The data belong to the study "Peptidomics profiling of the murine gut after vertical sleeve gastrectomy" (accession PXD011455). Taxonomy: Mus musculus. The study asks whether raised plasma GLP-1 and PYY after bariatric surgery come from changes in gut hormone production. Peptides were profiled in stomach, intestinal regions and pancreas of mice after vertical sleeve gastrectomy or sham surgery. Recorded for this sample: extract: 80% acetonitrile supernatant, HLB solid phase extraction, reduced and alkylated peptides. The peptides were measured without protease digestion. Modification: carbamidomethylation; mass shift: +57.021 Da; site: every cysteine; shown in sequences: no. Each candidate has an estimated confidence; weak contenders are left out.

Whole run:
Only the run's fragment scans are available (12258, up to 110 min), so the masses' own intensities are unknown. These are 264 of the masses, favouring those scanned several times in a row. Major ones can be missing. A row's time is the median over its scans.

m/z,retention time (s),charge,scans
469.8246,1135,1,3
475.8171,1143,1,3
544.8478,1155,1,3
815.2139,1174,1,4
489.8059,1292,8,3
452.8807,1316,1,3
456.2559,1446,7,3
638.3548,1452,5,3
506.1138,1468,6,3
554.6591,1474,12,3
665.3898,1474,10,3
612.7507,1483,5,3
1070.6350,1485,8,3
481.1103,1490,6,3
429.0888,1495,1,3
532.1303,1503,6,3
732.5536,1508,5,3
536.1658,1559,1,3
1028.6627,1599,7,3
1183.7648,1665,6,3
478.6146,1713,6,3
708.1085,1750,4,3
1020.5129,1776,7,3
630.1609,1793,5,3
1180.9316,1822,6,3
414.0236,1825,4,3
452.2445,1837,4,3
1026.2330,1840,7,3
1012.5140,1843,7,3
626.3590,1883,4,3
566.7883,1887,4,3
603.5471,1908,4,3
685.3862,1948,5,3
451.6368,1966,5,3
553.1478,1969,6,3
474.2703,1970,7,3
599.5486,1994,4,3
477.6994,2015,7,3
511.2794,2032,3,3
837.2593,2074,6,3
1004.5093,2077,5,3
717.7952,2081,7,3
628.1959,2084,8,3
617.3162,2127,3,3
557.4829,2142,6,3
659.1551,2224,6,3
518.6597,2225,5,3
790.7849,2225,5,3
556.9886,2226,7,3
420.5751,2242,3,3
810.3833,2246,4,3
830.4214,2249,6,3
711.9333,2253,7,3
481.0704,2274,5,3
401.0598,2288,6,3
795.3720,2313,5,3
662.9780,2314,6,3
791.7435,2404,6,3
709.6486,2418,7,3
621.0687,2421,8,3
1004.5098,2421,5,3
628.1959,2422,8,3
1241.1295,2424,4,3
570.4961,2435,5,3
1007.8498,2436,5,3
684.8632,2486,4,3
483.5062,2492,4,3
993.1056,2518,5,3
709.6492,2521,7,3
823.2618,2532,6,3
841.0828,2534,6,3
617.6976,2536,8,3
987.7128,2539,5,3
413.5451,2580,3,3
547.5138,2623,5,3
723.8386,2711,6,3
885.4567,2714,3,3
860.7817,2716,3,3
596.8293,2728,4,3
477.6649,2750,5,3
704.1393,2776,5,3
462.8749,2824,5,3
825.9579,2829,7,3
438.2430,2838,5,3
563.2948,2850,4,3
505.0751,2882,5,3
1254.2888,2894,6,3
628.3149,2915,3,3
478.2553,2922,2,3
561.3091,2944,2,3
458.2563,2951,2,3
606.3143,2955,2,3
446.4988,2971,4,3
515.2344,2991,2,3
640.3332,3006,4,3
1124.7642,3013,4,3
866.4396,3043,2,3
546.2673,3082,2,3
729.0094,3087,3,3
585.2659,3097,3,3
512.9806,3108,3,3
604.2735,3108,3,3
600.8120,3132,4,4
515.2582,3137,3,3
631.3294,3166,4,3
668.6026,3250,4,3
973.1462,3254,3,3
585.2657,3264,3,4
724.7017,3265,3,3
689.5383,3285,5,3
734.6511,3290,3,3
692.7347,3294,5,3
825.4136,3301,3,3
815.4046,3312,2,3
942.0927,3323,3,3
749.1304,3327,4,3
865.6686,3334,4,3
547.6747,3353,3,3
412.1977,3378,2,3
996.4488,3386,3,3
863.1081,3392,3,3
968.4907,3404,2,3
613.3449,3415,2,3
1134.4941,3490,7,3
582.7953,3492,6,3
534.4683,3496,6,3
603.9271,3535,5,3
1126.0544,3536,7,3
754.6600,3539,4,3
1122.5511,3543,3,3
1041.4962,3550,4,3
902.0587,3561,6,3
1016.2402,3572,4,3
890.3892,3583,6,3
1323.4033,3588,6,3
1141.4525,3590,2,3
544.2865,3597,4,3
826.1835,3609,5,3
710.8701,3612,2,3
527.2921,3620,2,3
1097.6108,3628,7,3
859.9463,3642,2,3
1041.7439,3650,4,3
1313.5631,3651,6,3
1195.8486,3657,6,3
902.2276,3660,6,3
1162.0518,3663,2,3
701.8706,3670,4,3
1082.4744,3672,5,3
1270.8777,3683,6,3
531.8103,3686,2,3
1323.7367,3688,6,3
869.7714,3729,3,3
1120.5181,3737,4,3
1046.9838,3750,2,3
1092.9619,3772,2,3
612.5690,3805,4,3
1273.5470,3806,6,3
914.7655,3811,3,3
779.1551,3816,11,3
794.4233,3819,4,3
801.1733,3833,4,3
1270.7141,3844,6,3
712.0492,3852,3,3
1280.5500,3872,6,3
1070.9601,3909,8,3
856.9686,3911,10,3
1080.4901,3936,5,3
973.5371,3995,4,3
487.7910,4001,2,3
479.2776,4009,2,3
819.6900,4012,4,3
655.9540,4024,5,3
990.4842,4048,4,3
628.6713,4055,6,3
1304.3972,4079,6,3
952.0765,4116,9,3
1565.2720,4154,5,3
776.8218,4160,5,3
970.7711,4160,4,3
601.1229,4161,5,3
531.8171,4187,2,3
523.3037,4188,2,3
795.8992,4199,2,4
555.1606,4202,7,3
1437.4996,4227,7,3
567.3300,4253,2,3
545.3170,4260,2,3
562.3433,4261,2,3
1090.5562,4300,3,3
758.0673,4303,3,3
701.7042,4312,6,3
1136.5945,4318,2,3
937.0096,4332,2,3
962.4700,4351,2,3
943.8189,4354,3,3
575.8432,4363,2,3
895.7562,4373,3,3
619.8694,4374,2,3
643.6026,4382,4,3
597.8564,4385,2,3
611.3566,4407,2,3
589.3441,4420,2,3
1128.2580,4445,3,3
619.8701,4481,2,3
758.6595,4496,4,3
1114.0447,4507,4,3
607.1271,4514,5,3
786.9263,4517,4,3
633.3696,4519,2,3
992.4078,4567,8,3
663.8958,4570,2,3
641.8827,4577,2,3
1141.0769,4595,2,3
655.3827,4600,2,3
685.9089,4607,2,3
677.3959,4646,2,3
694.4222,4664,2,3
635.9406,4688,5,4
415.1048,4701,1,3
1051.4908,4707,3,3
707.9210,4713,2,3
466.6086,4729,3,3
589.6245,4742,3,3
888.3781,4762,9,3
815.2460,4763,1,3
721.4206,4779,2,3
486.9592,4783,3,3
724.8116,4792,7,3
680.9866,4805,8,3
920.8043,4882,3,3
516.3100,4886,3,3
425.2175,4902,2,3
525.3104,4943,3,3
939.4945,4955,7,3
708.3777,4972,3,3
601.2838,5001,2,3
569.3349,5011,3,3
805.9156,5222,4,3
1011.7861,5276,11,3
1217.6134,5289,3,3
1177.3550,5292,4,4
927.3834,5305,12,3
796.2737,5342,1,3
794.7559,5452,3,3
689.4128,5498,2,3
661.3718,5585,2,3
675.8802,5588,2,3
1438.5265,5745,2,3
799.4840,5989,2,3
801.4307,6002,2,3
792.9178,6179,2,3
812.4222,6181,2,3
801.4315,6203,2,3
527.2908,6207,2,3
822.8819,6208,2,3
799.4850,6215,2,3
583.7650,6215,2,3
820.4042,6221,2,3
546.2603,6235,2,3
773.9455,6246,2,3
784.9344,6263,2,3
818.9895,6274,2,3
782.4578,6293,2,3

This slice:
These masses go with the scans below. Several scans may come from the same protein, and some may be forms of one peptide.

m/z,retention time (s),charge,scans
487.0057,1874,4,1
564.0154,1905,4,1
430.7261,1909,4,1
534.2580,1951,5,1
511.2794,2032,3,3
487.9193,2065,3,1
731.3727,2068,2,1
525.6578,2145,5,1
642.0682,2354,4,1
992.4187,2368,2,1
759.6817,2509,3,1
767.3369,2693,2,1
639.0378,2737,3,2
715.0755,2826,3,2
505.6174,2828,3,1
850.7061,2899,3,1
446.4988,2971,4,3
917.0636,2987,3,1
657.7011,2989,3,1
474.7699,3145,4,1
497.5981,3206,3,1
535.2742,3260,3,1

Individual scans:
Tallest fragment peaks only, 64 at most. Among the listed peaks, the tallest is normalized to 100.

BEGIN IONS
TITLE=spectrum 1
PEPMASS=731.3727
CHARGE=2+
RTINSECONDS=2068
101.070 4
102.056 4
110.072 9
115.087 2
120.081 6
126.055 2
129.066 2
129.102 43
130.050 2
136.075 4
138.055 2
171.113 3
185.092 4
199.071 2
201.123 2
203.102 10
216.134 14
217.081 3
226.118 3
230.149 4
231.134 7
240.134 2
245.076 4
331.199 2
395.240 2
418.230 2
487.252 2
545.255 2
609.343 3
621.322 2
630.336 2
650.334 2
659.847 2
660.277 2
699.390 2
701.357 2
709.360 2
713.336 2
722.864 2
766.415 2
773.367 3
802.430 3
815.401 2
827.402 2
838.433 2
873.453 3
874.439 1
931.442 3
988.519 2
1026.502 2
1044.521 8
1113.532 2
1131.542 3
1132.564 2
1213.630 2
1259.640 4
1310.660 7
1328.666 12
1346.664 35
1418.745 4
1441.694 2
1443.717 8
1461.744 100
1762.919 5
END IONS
Leading candidate: DETKADLTGISKSP (prob. 99%)
Protein: Serpin B12 (Serpinb12, Q9D7P9)
Fragment assignments: 1461.744 -> prec | 1346.664 -> b13 | 1328.666 -> b13-H2O | 203.102 -> y2 | 1044.521 -> b10 | 1259.640 -> b12 | 102.056 -> imm. E | 185.092 -> y2-H2O | 245.076 -> b2 | 773.367 -> b7 | 217.081 -> a2 | 1131.542 -> b11 | 931.442 -> b9 | 609.343 -> y12^2 | 722.864 -> prec-NH3^2 | 1113.532 -> b11-H2O | 418.230 -> y4 | 1026.502 -> b10-H2O | 331.199 -> y3 | 988.519 -> y10 | 630.336 -> b12^2 | 621.322 -> b12-H2O^2 | 545.255 -> b5 | 660.277 -> b6

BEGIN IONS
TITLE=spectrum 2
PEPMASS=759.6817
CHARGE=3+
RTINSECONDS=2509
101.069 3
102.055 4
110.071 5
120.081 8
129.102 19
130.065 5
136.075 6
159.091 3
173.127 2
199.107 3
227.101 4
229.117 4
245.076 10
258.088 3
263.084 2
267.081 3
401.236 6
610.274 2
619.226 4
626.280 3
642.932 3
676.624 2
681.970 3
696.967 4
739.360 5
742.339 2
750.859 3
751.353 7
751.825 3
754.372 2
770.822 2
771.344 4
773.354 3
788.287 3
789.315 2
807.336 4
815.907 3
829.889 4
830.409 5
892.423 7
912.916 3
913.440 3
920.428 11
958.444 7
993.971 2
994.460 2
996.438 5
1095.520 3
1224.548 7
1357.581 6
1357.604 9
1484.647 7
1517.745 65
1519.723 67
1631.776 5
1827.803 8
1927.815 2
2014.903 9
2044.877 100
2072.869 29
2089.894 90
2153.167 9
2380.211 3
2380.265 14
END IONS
Leading candidate: VGTKCCTLPEDQRLPCVED (prob. 90%)
Protein: Albumin (Alb, P07724)
Fragment assignments: 129.102 -> a2 | 920.428 -> b8 | 245.076 -> y2-H2O | 2014.903 -> b17 | 1357.604 -> y11 | 892.423 -> a8 | 958.444 -> b16^2 | 102.055 -> imm. E | 829.889 -> b14^2 | 807.336 -> b7 | 619.226 -> y5 | 773.354 -> b13^2 | 101.069 -> imm. Q | 263.084 -> y2

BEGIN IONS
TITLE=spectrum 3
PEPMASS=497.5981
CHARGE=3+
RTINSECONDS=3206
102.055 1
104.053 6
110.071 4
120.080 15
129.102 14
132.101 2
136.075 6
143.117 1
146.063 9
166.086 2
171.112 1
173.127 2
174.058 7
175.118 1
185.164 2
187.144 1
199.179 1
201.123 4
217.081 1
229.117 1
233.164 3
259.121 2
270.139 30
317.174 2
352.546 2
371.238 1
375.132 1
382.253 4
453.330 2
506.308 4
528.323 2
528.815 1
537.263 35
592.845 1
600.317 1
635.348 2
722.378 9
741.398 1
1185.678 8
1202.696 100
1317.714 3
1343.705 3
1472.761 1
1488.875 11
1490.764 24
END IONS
Leading candidate: [Acetyl]-MDPRKVSELRAF (prob. 99%)
Protein: Hsc70-interacting protein (St13, Q99L47)
Fragment assignments: 1202.696 -> y10 | 1490.764 -> prec | 120.080 -> imm. F | 146.063 -> a1 | 722.378 -> y6 | 1185.678 -> y10-NH3 | 174.058 -> b1 | 104.053 -> imm. M | 506.308 -> y4 | 382.253 -> int PRK | 1317.714 -> y11 | 635.348 -> y5 | 166.086 -> y1 | 592.845 -> y10-H2O^2 | 102.055 -> imm. E | 217.081 -> int SE

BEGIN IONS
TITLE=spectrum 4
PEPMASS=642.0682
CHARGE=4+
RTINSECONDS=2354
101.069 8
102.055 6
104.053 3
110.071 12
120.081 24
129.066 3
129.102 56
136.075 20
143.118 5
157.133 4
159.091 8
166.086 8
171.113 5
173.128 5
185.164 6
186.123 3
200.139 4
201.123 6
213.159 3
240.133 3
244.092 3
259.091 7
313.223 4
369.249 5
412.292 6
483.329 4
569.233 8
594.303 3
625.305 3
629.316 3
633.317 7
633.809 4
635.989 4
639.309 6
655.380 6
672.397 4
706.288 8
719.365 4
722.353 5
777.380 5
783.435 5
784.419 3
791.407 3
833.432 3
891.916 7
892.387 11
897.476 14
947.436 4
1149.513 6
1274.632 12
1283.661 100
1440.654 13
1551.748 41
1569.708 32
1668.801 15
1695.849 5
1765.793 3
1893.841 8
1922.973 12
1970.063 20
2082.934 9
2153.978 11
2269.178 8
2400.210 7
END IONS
Leading candidate: KAIVAGDQNVEYKGTVWHKDCF (prob. 99%)
Protein: Four and a half LIM domains protein 1 (Fhl1, P97447)
Fragment assignments: 1569.708 -> y12 | 120.081 -> imm. F | 136.075 -> imm. Y | 1668.801 -> y13 | 897.476 -> b9 | 1440.654 -> y11 | 110.071 -> imm. H | 892.387 -> y6 | 2153.978 -> y18 | 2082.934 -> y17 | 706.288 -> y5 | 159.091 -> imm. W | 166.086 -> y1 | 1893.841 -> y15-NH3 | 569.233 -> y4 | 891.916 -> y14^2 | 185.164 -> int IV-CO | 655.380 -> b7 | 1149.513 -> y9 | 102.055 -> imm. E | 412.292 -> b4 | 201.123 -> int TV | 639.309 -> y10^2 | 171.113 -> int VA | 143.118 -> int VA-CO | 173.128 -> int TV-CO | 783.435 -> b8 | 200.139 -> b2 | 483.329 -> b5 | 313.223 -> b3 | 947.436 -> y15-NH3^2 | 244.092 -> int DQ | 186.123 -> int KG | 129.066 -> int AG | 1765.793 -> y14-NH3 | 213.159 -> int IV

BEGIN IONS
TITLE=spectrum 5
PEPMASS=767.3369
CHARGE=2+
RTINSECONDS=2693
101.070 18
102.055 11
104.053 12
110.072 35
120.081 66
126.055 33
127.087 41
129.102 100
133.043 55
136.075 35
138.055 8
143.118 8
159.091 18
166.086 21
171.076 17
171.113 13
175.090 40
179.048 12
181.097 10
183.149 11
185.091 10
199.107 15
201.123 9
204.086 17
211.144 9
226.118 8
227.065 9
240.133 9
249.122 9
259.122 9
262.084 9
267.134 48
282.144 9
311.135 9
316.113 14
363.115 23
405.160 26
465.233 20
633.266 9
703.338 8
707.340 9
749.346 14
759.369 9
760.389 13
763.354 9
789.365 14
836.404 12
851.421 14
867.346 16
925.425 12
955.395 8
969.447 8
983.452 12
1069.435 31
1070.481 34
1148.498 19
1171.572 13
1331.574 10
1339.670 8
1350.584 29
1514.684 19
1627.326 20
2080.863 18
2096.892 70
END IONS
Leading candidate: AMCTSFKENPTTF (prob. 99%)
Protein: Albumin (Alb, P07724)
Fragment assignments: 120.081 -> imm. F | 133.043 -> imm. C(cam) | 267.134 -> y2 | 175.090 -> a2 | 1069.435 -> b9 | 1350.584 -> b12-H2O | 363.115 -> b3 | 166.086 -> y1 | 465.233 -> y4 | 1148.498 -> b10-H2O | 1171.572 -> y10 | 836.404 -> y7 | 104.053 -> imm. M | 102.055 -> imm. E | 1331.574 -> y11 | 249.122 -> y2-H2O | 955.395 -> b8

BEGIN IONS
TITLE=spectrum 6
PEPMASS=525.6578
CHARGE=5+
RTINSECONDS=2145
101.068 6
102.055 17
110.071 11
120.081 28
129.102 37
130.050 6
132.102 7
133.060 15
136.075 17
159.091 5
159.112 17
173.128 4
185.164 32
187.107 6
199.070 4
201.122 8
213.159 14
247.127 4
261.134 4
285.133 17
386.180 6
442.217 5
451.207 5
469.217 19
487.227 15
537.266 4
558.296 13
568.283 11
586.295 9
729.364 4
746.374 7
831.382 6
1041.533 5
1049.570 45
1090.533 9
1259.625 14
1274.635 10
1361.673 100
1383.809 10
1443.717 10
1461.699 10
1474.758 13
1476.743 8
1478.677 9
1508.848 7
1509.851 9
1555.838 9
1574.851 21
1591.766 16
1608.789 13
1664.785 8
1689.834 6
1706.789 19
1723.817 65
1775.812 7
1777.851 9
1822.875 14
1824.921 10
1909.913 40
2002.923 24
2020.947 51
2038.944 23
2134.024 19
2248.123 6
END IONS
Leading candidate: FHTTVESVDFQKDSEKSRQEIN (prob. 99%)
Protein: Serpin B12 (Serpinb12, Q9D7P9)
Fragment assignments: 1723.817 -> y14 | 2020.947 -> y17-H2O | 1909.913 -> y16 | 120.081 -> imm. F | 2038.944 -> y17 | 1706.789 -> y14-NH3 | 469.217 -> b4-H2O | 285.133 -> b2 | 102.055 -> imm. E | 159.112 -> int SV-CO | 1591.766 -> y13-NH3 | 487.227 -> b4 | 133.060 -> y1 | 1822.875 -> y15 | 558.296 -> a5 | 1608.789 -> y13 | 110.071 -> imm. H | 568.283 -> b5-H2O | 1443.717 -> y12-H2O | 586.295 -> b5 | 1090.533 -> y9 | 201.122 -> int TV | 746.374 -> y6 | 187.107 -> int SV | 386.180 -> b3 | 442.217 -> b8-H2O^2 | 537.266 -> y9-NH3^2 | 173.128 -> int TV-CO

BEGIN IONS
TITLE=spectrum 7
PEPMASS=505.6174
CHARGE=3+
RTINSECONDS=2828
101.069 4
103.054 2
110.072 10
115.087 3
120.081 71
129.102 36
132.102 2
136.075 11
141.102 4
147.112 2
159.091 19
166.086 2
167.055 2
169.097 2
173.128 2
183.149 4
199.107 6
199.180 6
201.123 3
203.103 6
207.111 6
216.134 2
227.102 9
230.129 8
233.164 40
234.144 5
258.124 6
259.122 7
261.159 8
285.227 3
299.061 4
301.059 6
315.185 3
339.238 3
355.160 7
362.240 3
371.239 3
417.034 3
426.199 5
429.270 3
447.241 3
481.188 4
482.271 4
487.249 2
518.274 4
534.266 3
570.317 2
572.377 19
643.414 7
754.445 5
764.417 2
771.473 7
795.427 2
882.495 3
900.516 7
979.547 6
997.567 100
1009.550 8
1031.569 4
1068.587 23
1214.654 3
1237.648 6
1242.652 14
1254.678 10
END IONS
Leading candidate: FLWAPEQAPLKSK (prob. 99%)
Protein: Destrin (Dstn, Q9R0P5)
Fragment assignments: 997.567 -> y9 | 120.081 -> imm. F | 233.164 -> a2 | 129.102 -> y1-H2O | 159.091 -> imm. W | 572.377 -> y5 | 1254.678 -> y11 | 227.102 -> int PE | 261.159 -> b2 | 230.129 -> int WA-CO | 900.516 -> y8 | 643.414 -> y6 | 771.473 -> y7 | 355.160 -> int PEQ | 258.124 -> int WA | 979.547 -> y9-H2O | 199.107 -> int PE-CO | 1237.648 -> y11-NH3 | 234.144 -> y2 | 754.445 -> y7-NH3 | 426.199 -> int APEQ | 518.274 -> b4 | 141.102 -> int AP-CO | 882.495 -> y8-H2O | 447.241 -> b3 | 339.238 -> int PLK | 362.240 -> y3 | 147.112 -> y1 | 216.134 -> y2-H2O | 169.097 -> int AP

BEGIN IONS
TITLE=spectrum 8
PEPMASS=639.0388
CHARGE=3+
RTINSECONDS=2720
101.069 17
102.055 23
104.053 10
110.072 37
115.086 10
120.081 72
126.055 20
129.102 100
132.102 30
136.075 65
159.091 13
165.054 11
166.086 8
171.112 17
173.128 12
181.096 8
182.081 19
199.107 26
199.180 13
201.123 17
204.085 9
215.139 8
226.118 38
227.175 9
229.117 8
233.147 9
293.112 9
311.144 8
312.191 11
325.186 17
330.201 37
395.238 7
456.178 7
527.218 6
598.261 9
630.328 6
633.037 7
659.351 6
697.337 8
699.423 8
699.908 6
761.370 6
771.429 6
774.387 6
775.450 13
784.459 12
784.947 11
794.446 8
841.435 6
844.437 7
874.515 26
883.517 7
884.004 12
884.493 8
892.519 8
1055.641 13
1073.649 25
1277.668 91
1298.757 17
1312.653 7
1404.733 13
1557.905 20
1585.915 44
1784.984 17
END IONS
Leading candidate: ILVRYTQKAPQVSTPTL (prob. 99%)
Protein: Albumin (Alb, P07724)
Fragment assignments: 136.075 -> imm. Y | 1585.915 -> b14 | 330.201 -> y3 | 132.102 -> y1 | 874.515 -> b7 | 1073.649 -> b9 | 1557.905 -> a14 | 1784.984 -> y16-NH3 | 325.186 -> int PQV | 1298.757 -> b11 | 199.180 -> a2 | 1055.641 -> b9-H2O | 784.459 -> b14-H2O^2 | 884.004 -> b16-NH3^2 | 784.947 -> b14-NH3^2 | 312.191 -> y3-H2O | 227.175 -> b2 | 233.147 -> y2 | 215.139 -> y2-H2O | 892.519 -> b16^2 | 699.423 -> b12^2 | 883.517 -> b16-H2O^2 | 633.037 -> prec-H2O^3

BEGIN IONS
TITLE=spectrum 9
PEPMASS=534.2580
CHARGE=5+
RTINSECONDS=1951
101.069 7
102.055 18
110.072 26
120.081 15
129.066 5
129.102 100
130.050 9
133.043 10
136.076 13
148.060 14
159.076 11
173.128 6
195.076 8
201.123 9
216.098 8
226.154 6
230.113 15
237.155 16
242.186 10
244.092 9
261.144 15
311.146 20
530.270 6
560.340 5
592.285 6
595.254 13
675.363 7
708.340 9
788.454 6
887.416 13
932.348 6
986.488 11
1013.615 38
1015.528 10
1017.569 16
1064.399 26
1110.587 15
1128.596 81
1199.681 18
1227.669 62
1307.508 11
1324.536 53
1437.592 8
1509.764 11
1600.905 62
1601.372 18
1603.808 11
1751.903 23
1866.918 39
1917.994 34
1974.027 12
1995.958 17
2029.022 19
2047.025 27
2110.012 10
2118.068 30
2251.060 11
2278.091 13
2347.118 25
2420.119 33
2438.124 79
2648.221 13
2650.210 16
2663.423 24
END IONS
Leading candidate: TQCCAEADKESCLTPKLDGVKEK (prob. 90%)
Protein: Albumin (Alb, P07724)
Fragment assignments: 129.102 -> y1-H2O | 2438.124 -> y21 | 1013.615 -> y9 | 1917.994 -> y17 | 2420.119 -> y21-H2O | 2118.068 -> y19 | 2047.025 -> y18 | 1064.399 -> b9 | 2029.022 -> y18-H2O | 102.055 -> imm. E | 230.113 -> b2 | 2278.091 -> y20 | 1603.808 -> y14 | 133.043 -> imm. C(cam) | 1015.528 -> y18-NH3^2 | 675.363 -> y6 | 788.454 -> y7 | 560.340 -> y5

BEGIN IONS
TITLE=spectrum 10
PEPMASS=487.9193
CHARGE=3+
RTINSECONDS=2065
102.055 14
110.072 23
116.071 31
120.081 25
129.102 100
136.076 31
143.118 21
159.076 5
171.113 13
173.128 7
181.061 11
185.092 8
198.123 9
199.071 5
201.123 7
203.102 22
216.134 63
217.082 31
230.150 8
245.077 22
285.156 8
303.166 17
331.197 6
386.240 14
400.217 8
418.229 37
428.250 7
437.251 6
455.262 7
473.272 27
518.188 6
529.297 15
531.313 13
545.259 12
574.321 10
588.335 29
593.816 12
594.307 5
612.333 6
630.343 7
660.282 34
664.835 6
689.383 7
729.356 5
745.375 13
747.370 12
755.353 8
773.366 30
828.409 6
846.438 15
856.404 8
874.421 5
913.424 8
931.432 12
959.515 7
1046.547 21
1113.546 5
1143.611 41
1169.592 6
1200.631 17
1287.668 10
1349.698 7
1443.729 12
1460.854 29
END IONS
The same neutral mass as scan 1, in a different charge state and at about the same time. Recurring here: that scan's b2, b5, b6, b7, b9, y2, y3 and y4.
Leading candidate: DETKADLTGISKSP (prob. 99%)
Protein: Serpin B12 (Serpinb12, Q9D7P9)
Fragment assignments: 418.229 -> y4 | 660.282 -> b6 | 217.082 -> a2 | 116.071 -> y1 | 773.366 -> b7 | 588.335 -> y6 | 245.077 -> b2 | 203.102 -> y2 | 303.166 -> int SKS | 386.240 -> int GISK | 102.055 -> imm. E | 745.375 -> a7 | 531.313 -> y5 | 545.259 -> b5 | 931.432 -> b9 | 913.424 -> b9-H2O | 755.353 -> b7-H2O | 400.217 -> y4-H2O | 185.092 -> y2-H2O | 856.404 -> b8-H2O | 285.156 -> int SKS-H2O | 428.250 -> int KADL | 689.383 -> y7 | 331.197 -> y3 | 664.835 -> b13-H2O^2 | 874.421 -> b8 | 1113.546 -> b11-H2O

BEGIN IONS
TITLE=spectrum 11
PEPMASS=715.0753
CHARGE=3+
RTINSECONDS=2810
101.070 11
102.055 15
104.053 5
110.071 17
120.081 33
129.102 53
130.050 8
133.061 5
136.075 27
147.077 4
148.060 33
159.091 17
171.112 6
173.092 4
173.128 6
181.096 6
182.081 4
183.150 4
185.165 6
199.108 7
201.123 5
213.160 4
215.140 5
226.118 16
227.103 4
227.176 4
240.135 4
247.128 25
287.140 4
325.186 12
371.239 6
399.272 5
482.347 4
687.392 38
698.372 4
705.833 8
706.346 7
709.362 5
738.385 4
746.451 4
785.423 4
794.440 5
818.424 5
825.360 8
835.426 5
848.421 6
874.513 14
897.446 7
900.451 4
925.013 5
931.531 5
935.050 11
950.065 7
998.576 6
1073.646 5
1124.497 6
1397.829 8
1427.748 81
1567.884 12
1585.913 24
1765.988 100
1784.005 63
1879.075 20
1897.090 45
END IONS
Relative to scan 8, this peptide measures about 228.11 Da heavier. Shared peaks include scan 8's b2, b7, b9 and b14.
Leading candidate: ILVRYTQKAPQVSTPTLVE (prob. 99%)
Protein: Albumin (Alb, P07724)
Fragment assignments: 1765.988 -> b16-H2O | 1784.005 -> b16 | 1897.090 -> b17 | 148.060 -> y1 | 136.075 -> imm. Y | 247.128 -> y2 | 1585.913 -> b14 | 1879.075 -> b17-H2O | 226.118 -> int PQ | 102.055 -> imm. E | 874.513 -> b7 | 325.186 -> int PQV | 1567.884 -> b14-H2O | 101.070 -> imm. Q | 1397.829 -> b12 | 130.050 -> y1-H2O | 199.108 -> int TP | 185.165 -> int LV-CO | 181.096 -> int TP-H2O | 171.112 -> int TP-CO | 998.576 -> b18^2 | 1073.646 -> b9 | 215.140 -> int TL | 746.451 -> b6 | 213.160 -> int LV | 482.347 -> b4 | 227.176 -> b2

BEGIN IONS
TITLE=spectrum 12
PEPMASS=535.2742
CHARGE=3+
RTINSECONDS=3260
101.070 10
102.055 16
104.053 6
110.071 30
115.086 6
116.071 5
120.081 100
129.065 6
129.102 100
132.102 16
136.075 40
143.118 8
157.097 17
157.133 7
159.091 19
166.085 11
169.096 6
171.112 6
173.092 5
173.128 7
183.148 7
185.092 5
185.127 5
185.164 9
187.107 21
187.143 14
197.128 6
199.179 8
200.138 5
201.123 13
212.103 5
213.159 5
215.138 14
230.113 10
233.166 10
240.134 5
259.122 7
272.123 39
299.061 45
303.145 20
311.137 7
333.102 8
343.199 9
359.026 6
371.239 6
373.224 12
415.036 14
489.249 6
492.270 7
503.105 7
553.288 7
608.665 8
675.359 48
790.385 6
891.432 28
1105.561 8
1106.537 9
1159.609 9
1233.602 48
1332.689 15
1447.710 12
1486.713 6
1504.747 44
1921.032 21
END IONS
Leading candidate: VGDVGATITDPFKHF (prob. 99%)
Protein: Destrin (Dstn, Q9R0P5)
Fragment assignments: 129.102 -> a2 | 120.081 -> imm. F | 675.359 -> y5 | 1504.747 -> y14 | 272.123 -> b3 | 110.071 -> imm. H | 891.432 -> y7 | 303.145 -> y2 | 157.097 -> b2 | 1332.689 -> y12 | 215.138 -> int TI | 187.143 -> int TI-CO | 1447.710 -> y13 | 373.224 -> int PFK | 166.085 -> y1 | 230.113 -> int GAT | 101.070 -> int GA-CO | 343.199 -> int GATI | 1105.561 -> y9 | 553.288 -> y9^2 | 129.065 -> int GA | 1486.713 -> y14-H2O | 197.128 -> int TI-H2O | 790.385 -> y6 | 212.103 -> int GAT-H2O | 173.092 -> int AT

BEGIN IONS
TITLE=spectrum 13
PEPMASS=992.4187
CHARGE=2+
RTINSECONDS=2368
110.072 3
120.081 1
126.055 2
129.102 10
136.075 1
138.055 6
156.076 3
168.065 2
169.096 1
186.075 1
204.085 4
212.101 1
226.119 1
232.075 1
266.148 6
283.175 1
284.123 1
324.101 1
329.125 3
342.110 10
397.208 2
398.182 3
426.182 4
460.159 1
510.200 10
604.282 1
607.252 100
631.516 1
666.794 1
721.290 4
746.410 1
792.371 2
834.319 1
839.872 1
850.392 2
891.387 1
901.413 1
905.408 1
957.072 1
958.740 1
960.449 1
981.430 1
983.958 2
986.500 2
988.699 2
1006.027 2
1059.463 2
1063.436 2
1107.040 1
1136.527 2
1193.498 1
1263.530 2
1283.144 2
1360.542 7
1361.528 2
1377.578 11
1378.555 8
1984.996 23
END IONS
Leading candidate: EATLEKCCAEANPPACY (prob. 90%)
Protein: Albumin (Alb, P07724)
Fragment assignments: 607.252 -> y5 | 1377.578 -> b12 | 342.110 -> y2 | 510.200 -> y4 | 1360.542 -> b12-NH3 | 266.148 -> int PPA | 721.290 -> y6 | 426.182 -> int PPAC | 329.125 -> int PAC | 1263.530 -> b11 | 397.208 -> b4-H2O | 284.123 -> b3-H2O | 232.075 -> int CA | 136.075 -> imm. Y | 324.101 -> y2-H2O | 212.101 -> int NP | 169.096 -> int PA

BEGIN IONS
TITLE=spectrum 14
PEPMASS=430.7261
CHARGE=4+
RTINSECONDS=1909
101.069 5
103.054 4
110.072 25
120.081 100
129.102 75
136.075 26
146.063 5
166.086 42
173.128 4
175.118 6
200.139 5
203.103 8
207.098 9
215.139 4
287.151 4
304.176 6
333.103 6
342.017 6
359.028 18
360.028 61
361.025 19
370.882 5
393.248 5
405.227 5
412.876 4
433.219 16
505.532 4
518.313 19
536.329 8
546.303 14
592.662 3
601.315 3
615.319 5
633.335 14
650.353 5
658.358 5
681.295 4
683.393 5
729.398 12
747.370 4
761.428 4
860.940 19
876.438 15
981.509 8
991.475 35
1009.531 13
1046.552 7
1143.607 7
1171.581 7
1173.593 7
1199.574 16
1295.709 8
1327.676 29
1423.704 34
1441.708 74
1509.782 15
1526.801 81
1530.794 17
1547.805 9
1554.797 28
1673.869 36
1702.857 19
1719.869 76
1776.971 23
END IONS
Leading candidate: FREISKDDAHKNIF (prob. 99%)
Protein: Serpin B12 (Serpinb12, Q9D7P9)
Fragment assignments: 120.081 -> imm. F | 1526.801 -> a13 | 1719.869 -> prec | 1441.708 -> b12 | 166.086 -> y1 | 991.475 -> b8 | 1423.704 -> b12-H2O | 1327.676 -> b11 | 1554.797 -> b13 | 110.072 -> imm. H | 433.219 -> b3 | 1199.574 -> b10 | 633.335 -> b5 | 546.303 -> b4 | 729.398 -> y6 | 1171.581 -> a10 | 304.176 -> b2 | 405.227 -> a3 | 658.358 -> y5 | 615.319 -> b5-H2O | 287.151 -> b2-NH3 | 761.428 -> b6

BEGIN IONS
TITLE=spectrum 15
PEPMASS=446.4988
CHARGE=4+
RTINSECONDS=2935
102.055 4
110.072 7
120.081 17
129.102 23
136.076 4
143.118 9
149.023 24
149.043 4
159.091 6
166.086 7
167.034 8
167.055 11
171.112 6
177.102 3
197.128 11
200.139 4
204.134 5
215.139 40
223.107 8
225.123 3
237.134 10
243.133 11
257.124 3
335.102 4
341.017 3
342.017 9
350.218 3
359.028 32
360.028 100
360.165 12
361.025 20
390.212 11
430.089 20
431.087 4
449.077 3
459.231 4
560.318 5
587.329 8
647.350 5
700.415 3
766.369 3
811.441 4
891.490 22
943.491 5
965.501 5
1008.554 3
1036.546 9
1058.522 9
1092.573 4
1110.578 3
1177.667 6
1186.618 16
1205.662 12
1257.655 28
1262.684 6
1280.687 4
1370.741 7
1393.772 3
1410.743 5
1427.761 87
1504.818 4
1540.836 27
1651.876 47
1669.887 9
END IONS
Leading candidate: IEIGLAKDDQLKVHGF (prob. 99%)
Protein: Eukaryotic translation initiation factor 1 (Eif1, P48024)
Fragment assignments: 1427.761 -> y13 | 1651.876 -> y15-H2O | 215.139 -> a2 | 1257.655 -> y11 | 1540.836 -> y14 | 120.081 -> imm. F | 1186.618 -> y10 | 360.165 -> y3 | 243.133 -> b2 | 237.134 -> int VH | 1669.887 -> y15 | 143.118 -> int IG-CO | 1058.522 -> y9 | 587.329 -> y5 | 223.107 -> y2 | 1370.741 -> y12 | 110.072 -> imm. H | 166.086 -> y1 | 171.112 -> int IG | 1410.743 -> y13-NH3 | 943.491 -> y8 | 200.139 -> int AK | 102.055 -> imm. E | 811.441 -> y7-NH3 | 459.231 -> y4 | 225.123 -> b2-H2O | 700.415 -> y6

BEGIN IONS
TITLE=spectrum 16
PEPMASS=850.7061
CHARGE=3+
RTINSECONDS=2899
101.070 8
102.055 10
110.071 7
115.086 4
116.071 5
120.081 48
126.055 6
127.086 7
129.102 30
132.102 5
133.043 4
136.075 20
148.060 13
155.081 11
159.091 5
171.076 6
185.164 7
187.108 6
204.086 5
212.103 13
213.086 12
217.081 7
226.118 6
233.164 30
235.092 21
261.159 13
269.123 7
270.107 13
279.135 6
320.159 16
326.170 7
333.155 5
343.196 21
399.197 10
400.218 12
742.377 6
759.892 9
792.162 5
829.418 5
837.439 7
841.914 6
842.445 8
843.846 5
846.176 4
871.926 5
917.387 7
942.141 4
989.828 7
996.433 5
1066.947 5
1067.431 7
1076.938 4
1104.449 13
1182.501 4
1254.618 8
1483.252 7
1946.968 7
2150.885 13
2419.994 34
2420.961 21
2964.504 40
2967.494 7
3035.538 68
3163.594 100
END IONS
Leading candidate: FLDTCCKAADKDTCFSTEGPNL (prob. 90%)
Protein: Albumin (Alb, P07724)
Fragment assignments: 120.081 -> imm. F | 233.164 -> a2 | 343.196 -> y3 | 261.159 -> b2 | 1104.449 -> b19^2 | 2150.885 -> b18 | 400.218 -> y4 | 102.055 -> imm. E | 269.123 -> int GPN | 917.387 -> b15^2 | 1067.431 -> b18-NH3^2 | 326.170 -> y3-NH3 | 996.433 -> b8 | 132.102 -> y1 | 843.846 -> b14^2 | 1066.947 -> b18-H2O^2 | 133.043 -> imm. C(cam) | 1182.501 -> b10

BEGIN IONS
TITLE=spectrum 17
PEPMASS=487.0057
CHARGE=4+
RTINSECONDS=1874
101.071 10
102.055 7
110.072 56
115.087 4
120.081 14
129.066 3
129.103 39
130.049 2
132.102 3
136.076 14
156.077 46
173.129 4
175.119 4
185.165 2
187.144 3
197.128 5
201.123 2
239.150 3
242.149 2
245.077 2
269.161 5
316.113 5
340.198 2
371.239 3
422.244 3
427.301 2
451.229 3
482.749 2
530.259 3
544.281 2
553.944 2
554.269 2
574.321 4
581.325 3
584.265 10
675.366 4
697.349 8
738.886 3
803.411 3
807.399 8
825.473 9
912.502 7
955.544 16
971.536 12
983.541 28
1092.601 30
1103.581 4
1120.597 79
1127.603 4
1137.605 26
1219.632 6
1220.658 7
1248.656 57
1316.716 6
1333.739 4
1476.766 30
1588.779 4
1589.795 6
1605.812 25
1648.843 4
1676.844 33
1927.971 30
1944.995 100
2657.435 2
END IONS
Leading candidate: VRLGARGDSAHQIDEALH (prob. 99%)
Protein: Serpin B12 (Serpinb12, Q9D7P9)
Fragment assignments: 1944.995 -> prec | 1120.597 -> b11 | 1248.656 -> b12 | 110.072 -> imm. H | 156.077 -> y1 | 1676.844 -> b16 | 1476.766 -> b14 | 1092.601 -> a11 | 983.541 -> b10 | 1605.812 -> b15 | 955.544 -> a10 | 120.081 -> b2-NH3^2 | 584.265 -> y5 | 101.071 -> imm. Q | 825.473 -> b8 | 807.399 -> y7-H2O | 697.349 -> y6 | 102.055 -> imm. E | 912.502 -> b9 | 1220.658 -> a12 | 1589.795 -> b15-NH3 13C | 269.161 -> y2 | 316.113 -> int DEA | 1588.779 -> b15-NH3 | 1648.843 -> a16 | 738.886 -> b14^2 | 451.229 -> y4-H2O | 803.411 -> b15^2 | 239.150 -> b2-NH3 | 129.066 -> int GA | 482.749 -> prec-NH3^4 | 340.198 -> y3 | 242.149 -> int QI | 245.077 -> int DE

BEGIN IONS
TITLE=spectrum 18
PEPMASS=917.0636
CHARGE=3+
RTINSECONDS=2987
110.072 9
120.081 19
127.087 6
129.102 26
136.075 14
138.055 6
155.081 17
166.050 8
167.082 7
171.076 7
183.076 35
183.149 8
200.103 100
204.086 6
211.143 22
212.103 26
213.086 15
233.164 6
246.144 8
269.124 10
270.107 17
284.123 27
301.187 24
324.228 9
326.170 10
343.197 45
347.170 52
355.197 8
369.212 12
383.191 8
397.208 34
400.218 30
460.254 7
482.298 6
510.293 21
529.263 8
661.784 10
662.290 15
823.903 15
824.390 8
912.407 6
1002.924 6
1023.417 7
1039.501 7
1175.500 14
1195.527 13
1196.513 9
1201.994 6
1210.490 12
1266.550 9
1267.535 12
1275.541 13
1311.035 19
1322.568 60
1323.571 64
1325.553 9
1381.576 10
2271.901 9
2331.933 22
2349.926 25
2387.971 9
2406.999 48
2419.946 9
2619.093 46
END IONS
Compared with scan 16, this peptide measures about 199.07 Da heavier. The peaks in common include that scan's y3 and y4. Moved by the same mass: scan 16's b8 to 1195.527 (b10 here), b10 to 1381.576 (b12 here).
Leading candidate: AQFLDTCCKAADKDTCFSTEGPNL (prob. 90%)
Protein: Albumin (Alb, P07724)
Fragment assignments: 200.103 -> b2 | 347.170 -> b3 | 2406.999 -> b21 | 343.197 -> y3 | 183.076 -> b2-NH3 | 400.218 -> y4 | 284.123 -> int EGP | 2331.933 -> b20-H2O | 120.081 -> imm. F | 1175.500 -> b20^2 | 1275.541 -> y22^2 | 1195.527 -> b10 | 269.124 -> int GPN | 1381.576 -> b12 | 326.170 -> y3-NH3 | 1266.550 -> b11 | 2271.901 -> y20-H2O | 529.263 -> y5 | 246.144 -> y2 | 383.191 -> y4-NH3 | 460.254 -> b4 | 1201.994 -> y21^2

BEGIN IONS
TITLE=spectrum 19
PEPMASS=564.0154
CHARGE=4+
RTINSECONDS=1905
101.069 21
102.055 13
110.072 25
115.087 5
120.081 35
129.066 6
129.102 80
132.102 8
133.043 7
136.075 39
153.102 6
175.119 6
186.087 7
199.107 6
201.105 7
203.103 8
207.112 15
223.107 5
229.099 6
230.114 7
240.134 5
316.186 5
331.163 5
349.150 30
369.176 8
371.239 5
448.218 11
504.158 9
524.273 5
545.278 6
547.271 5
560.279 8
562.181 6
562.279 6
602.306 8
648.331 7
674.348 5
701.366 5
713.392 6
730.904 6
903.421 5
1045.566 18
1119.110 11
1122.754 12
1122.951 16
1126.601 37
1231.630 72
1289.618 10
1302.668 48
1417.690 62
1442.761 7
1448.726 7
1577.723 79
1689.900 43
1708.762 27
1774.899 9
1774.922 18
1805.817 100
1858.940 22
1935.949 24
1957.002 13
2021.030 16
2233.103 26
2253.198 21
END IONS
Leading candidate: YGQVPMCDAGEQCAVRKGAR (prob. 90%)
Protein: Cocaine- and amphetamine-regulated transcript protein (Cartpt, P56388)
Fragment assignments: 1805.817 -> y16 | 1577.723 -> y14 | 1231.630 -> y11 | 1417.690 -> y13 | 1302.668 -> y12 | 136.075 -> imm. Y | 349.150 -> b3 | 1708.762 -> y15 | 101.069 -> imm. Q | 1045.566 -> y9 | 102.055 -> imm. E | 448.218 -> b4 | 504.158 -> int PMCD | 133.043 -> imm. C(cam) | 186.087 -> int GQ | 201.105 -> int PM-CO | 229.099 -> int PM | 175.119 -> y1 | 129.066 -> int AG

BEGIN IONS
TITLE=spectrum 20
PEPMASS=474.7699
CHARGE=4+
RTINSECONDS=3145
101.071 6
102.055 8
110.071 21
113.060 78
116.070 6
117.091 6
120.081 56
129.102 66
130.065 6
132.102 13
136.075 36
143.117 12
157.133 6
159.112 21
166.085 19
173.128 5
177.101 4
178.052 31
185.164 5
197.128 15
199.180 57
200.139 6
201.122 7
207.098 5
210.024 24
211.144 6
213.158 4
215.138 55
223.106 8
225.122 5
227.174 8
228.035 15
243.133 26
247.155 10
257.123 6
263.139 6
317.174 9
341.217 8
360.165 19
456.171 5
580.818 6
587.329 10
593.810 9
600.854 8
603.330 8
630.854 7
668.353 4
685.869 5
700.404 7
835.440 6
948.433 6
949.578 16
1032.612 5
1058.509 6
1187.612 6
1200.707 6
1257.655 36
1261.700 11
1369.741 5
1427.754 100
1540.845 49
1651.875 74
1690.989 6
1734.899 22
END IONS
Against scan 15, the neutral mass is about 113.08 Da heavier. Shared peaks include scan 15's y2, y3, y5, y6, y9, y11, y13 and y14.
Leading candidate: LIEIGLAKDDQLKVHGF (prob. 99%)
Protein: Eukaryotic translation initiation factor 1 (Eif1, P48024)
Fragment assignments: 1427.754 -> y13 | 1651.875 -> y15-H2O | 199.180 -> a2 | 120.081 -> imm. F | 215.138 -> int IE-CO | 1540.845 -> y14 | 1257.655 -> y11 | 243.133 -> int IE | 110.071 -> imm. H | 360.165 -> y3 | 166.085 -> y1 | 587.329 -> y5 | 593.810 -> y10^2 | 223.106 -> y2 | 102.055 -> imm. E | 227.174 -> b2 | 700.404 -> y6 | 1058.509 -> y9 | 200.139 -> int AK | 101.071 -> imm. Q | 835.440 -> y15^2 | 685.869 -> y12^2 | 225.122 -> int IE-H2O

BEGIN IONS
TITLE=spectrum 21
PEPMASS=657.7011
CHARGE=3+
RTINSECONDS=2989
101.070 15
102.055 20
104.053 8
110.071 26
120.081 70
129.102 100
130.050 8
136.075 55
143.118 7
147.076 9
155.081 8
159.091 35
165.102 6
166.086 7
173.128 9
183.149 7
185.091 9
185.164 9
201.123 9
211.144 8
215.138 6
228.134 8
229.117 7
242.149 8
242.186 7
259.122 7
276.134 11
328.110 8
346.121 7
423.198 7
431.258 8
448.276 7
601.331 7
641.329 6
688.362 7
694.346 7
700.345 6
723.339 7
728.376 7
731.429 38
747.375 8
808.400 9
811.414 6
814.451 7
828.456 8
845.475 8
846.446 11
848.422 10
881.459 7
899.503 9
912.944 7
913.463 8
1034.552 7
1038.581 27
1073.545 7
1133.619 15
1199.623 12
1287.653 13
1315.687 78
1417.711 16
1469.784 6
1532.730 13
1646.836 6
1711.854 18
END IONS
Leading candidate: IKWLQTEVQNPSVTSKI (prob. 90%)
Protein: Bifunctional epoxide hydrolase 2 (Ephx2, P34914)
Fragment assignments: 731.429 -> y7 | 159.091 -> imm. W | 102.055 -> imm. E | 101.070 -> imm. Q | 899.503 -> b7 | 845.475 -> y8 | 431.258 -> y4-NH3 | 828.456 -> y8-NH3 | 601.331 -> y11^2 | 448.276 -> y4 | 242.186 -> b2

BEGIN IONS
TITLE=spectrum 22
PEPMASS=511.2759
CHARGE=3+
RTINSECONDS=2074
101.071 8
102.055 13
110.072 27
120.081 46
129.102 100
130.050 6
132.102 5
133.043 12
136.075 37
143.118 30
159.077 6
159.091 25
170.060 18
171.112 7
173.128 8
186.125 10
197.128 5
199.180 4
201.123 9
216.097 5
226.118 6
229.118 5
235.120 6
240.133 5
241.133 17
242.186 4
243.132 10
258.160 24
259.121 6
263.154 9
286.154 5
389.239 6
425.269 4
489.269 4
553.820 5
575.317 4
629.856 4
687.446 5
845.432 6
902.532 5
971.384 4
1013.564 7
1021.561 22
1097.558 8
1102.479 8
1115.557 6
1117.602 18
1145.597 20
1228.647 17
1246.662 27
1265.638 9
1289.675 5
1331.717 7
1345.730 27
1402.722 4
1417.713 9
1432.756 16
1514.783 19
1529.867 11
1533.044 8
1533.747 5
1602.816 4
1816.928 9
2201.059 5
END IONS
Leading candidate: WVESQSQGKIKEL (prob. 99%)
Protein: Serpin B12 (Serpinb12, Q9D7P9)
Fragment assignments: 1246.662 -> y11 | 1345.730 -> y12 | 159.091 -> imm. W | 258.160 -> a2 | 1228.647 -> y11-H2O | 102.055 -> imm. E | 243.132 -> y2-H2O | 101.071 -> imm. Q | 1013.564 -> y9-NH3 | 389.239 -> y3 | 132.102 -> y1 | 687.446 -> y6 | 902.532 -> y8 | 286.154 -> b2

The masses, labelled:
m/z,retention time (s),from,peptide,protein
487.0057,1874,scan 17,VRLGARGDSAHQIDEALH,Serpinb12
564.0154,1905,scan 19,YGQVPMCDAGEQCAVRKGAR,Cartpt
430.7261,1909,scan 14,FREISKDDAHKNIF,Serpinb12
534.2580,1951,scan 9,TQCCAEADKESCLTPKLDGVKEK,Alb
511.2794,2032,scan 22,WVESQSQGKIKEL,Serpinb12
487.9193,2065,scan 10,DETKADLTGISKSP,Serpinb12
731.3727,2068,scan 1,DETKADLTGISKSP,Serpinb12
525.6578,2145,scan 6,FHTTVESVDFQKDSEKSRQEIN,Serpinb12
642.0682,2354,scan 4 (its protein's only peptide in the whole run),KAIVAGDQNVEYKGTVWHKDCF,Fhl1 (rests on one peptide)
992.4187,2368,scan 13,EATLEKCCAEANPPACY,Alb
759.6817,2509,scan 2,VGTKCCTLPEDQRLPCVED,Alb
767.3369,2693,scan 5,AMCTSFKENPTTF,Alb
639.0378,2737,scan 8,ILVRYTQKAPQVSTPTL,Alb
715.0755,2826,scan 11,ILVRYTQKAPQVSTPTLVE,Alb
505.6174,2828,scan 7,FLWAPEQAPLKSK,Dstn
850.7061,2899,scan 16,FLDTCCKAADKDTCFSTEGPNL,Alb
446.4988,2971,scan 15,IEIGLAKDDQLKVHGF,Eif1
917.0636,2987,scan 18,AQFLDTCCKAADKDTCFSTEGPNL,Alb
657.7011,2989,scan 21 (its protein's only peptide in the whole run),IKWLQTEVQNPSVTSKI,Ephx2 (rests on one peptide)
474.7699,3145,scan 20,LIEIGLAKDDQLKVHGF,Eif1
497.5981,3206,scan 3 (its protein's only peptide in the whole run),[Acetyl]-MDPRKVSELRAF,St13 (rests on one peptide)
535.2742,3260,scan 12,VGDVGATITDPFKHF,Dstn

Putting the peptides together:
- Scans 1, 6, 10, 14, 17 and 22: 5 peptides of Serpin B12 (Serpinb12, Q9D7P9). These scans cover residues 16-29, 42-59, 156-177, 179-191 and 342-355 of its 423 residues.
- Scans 2, 5, 8, 9, 11, 13, 16 and 18: 8 peptides of Albumin (Alb, P07724). These scans cover residues 146-158, 190-212, 378-394, 431-449, 457-475 and 576-599 of its 608 residues.
- Scans 7 and 12: 2 peptides of Destrin (Dstn, Q9R0P5). These scans cover residues 57-71 and 102-114 of its 165 residues.
- Scans 15 and 20: 2 peptides of Eukaryotic translation initiation factor 1 (Eif1, P48024). These scans cover residues 97-113 of its 113 residues.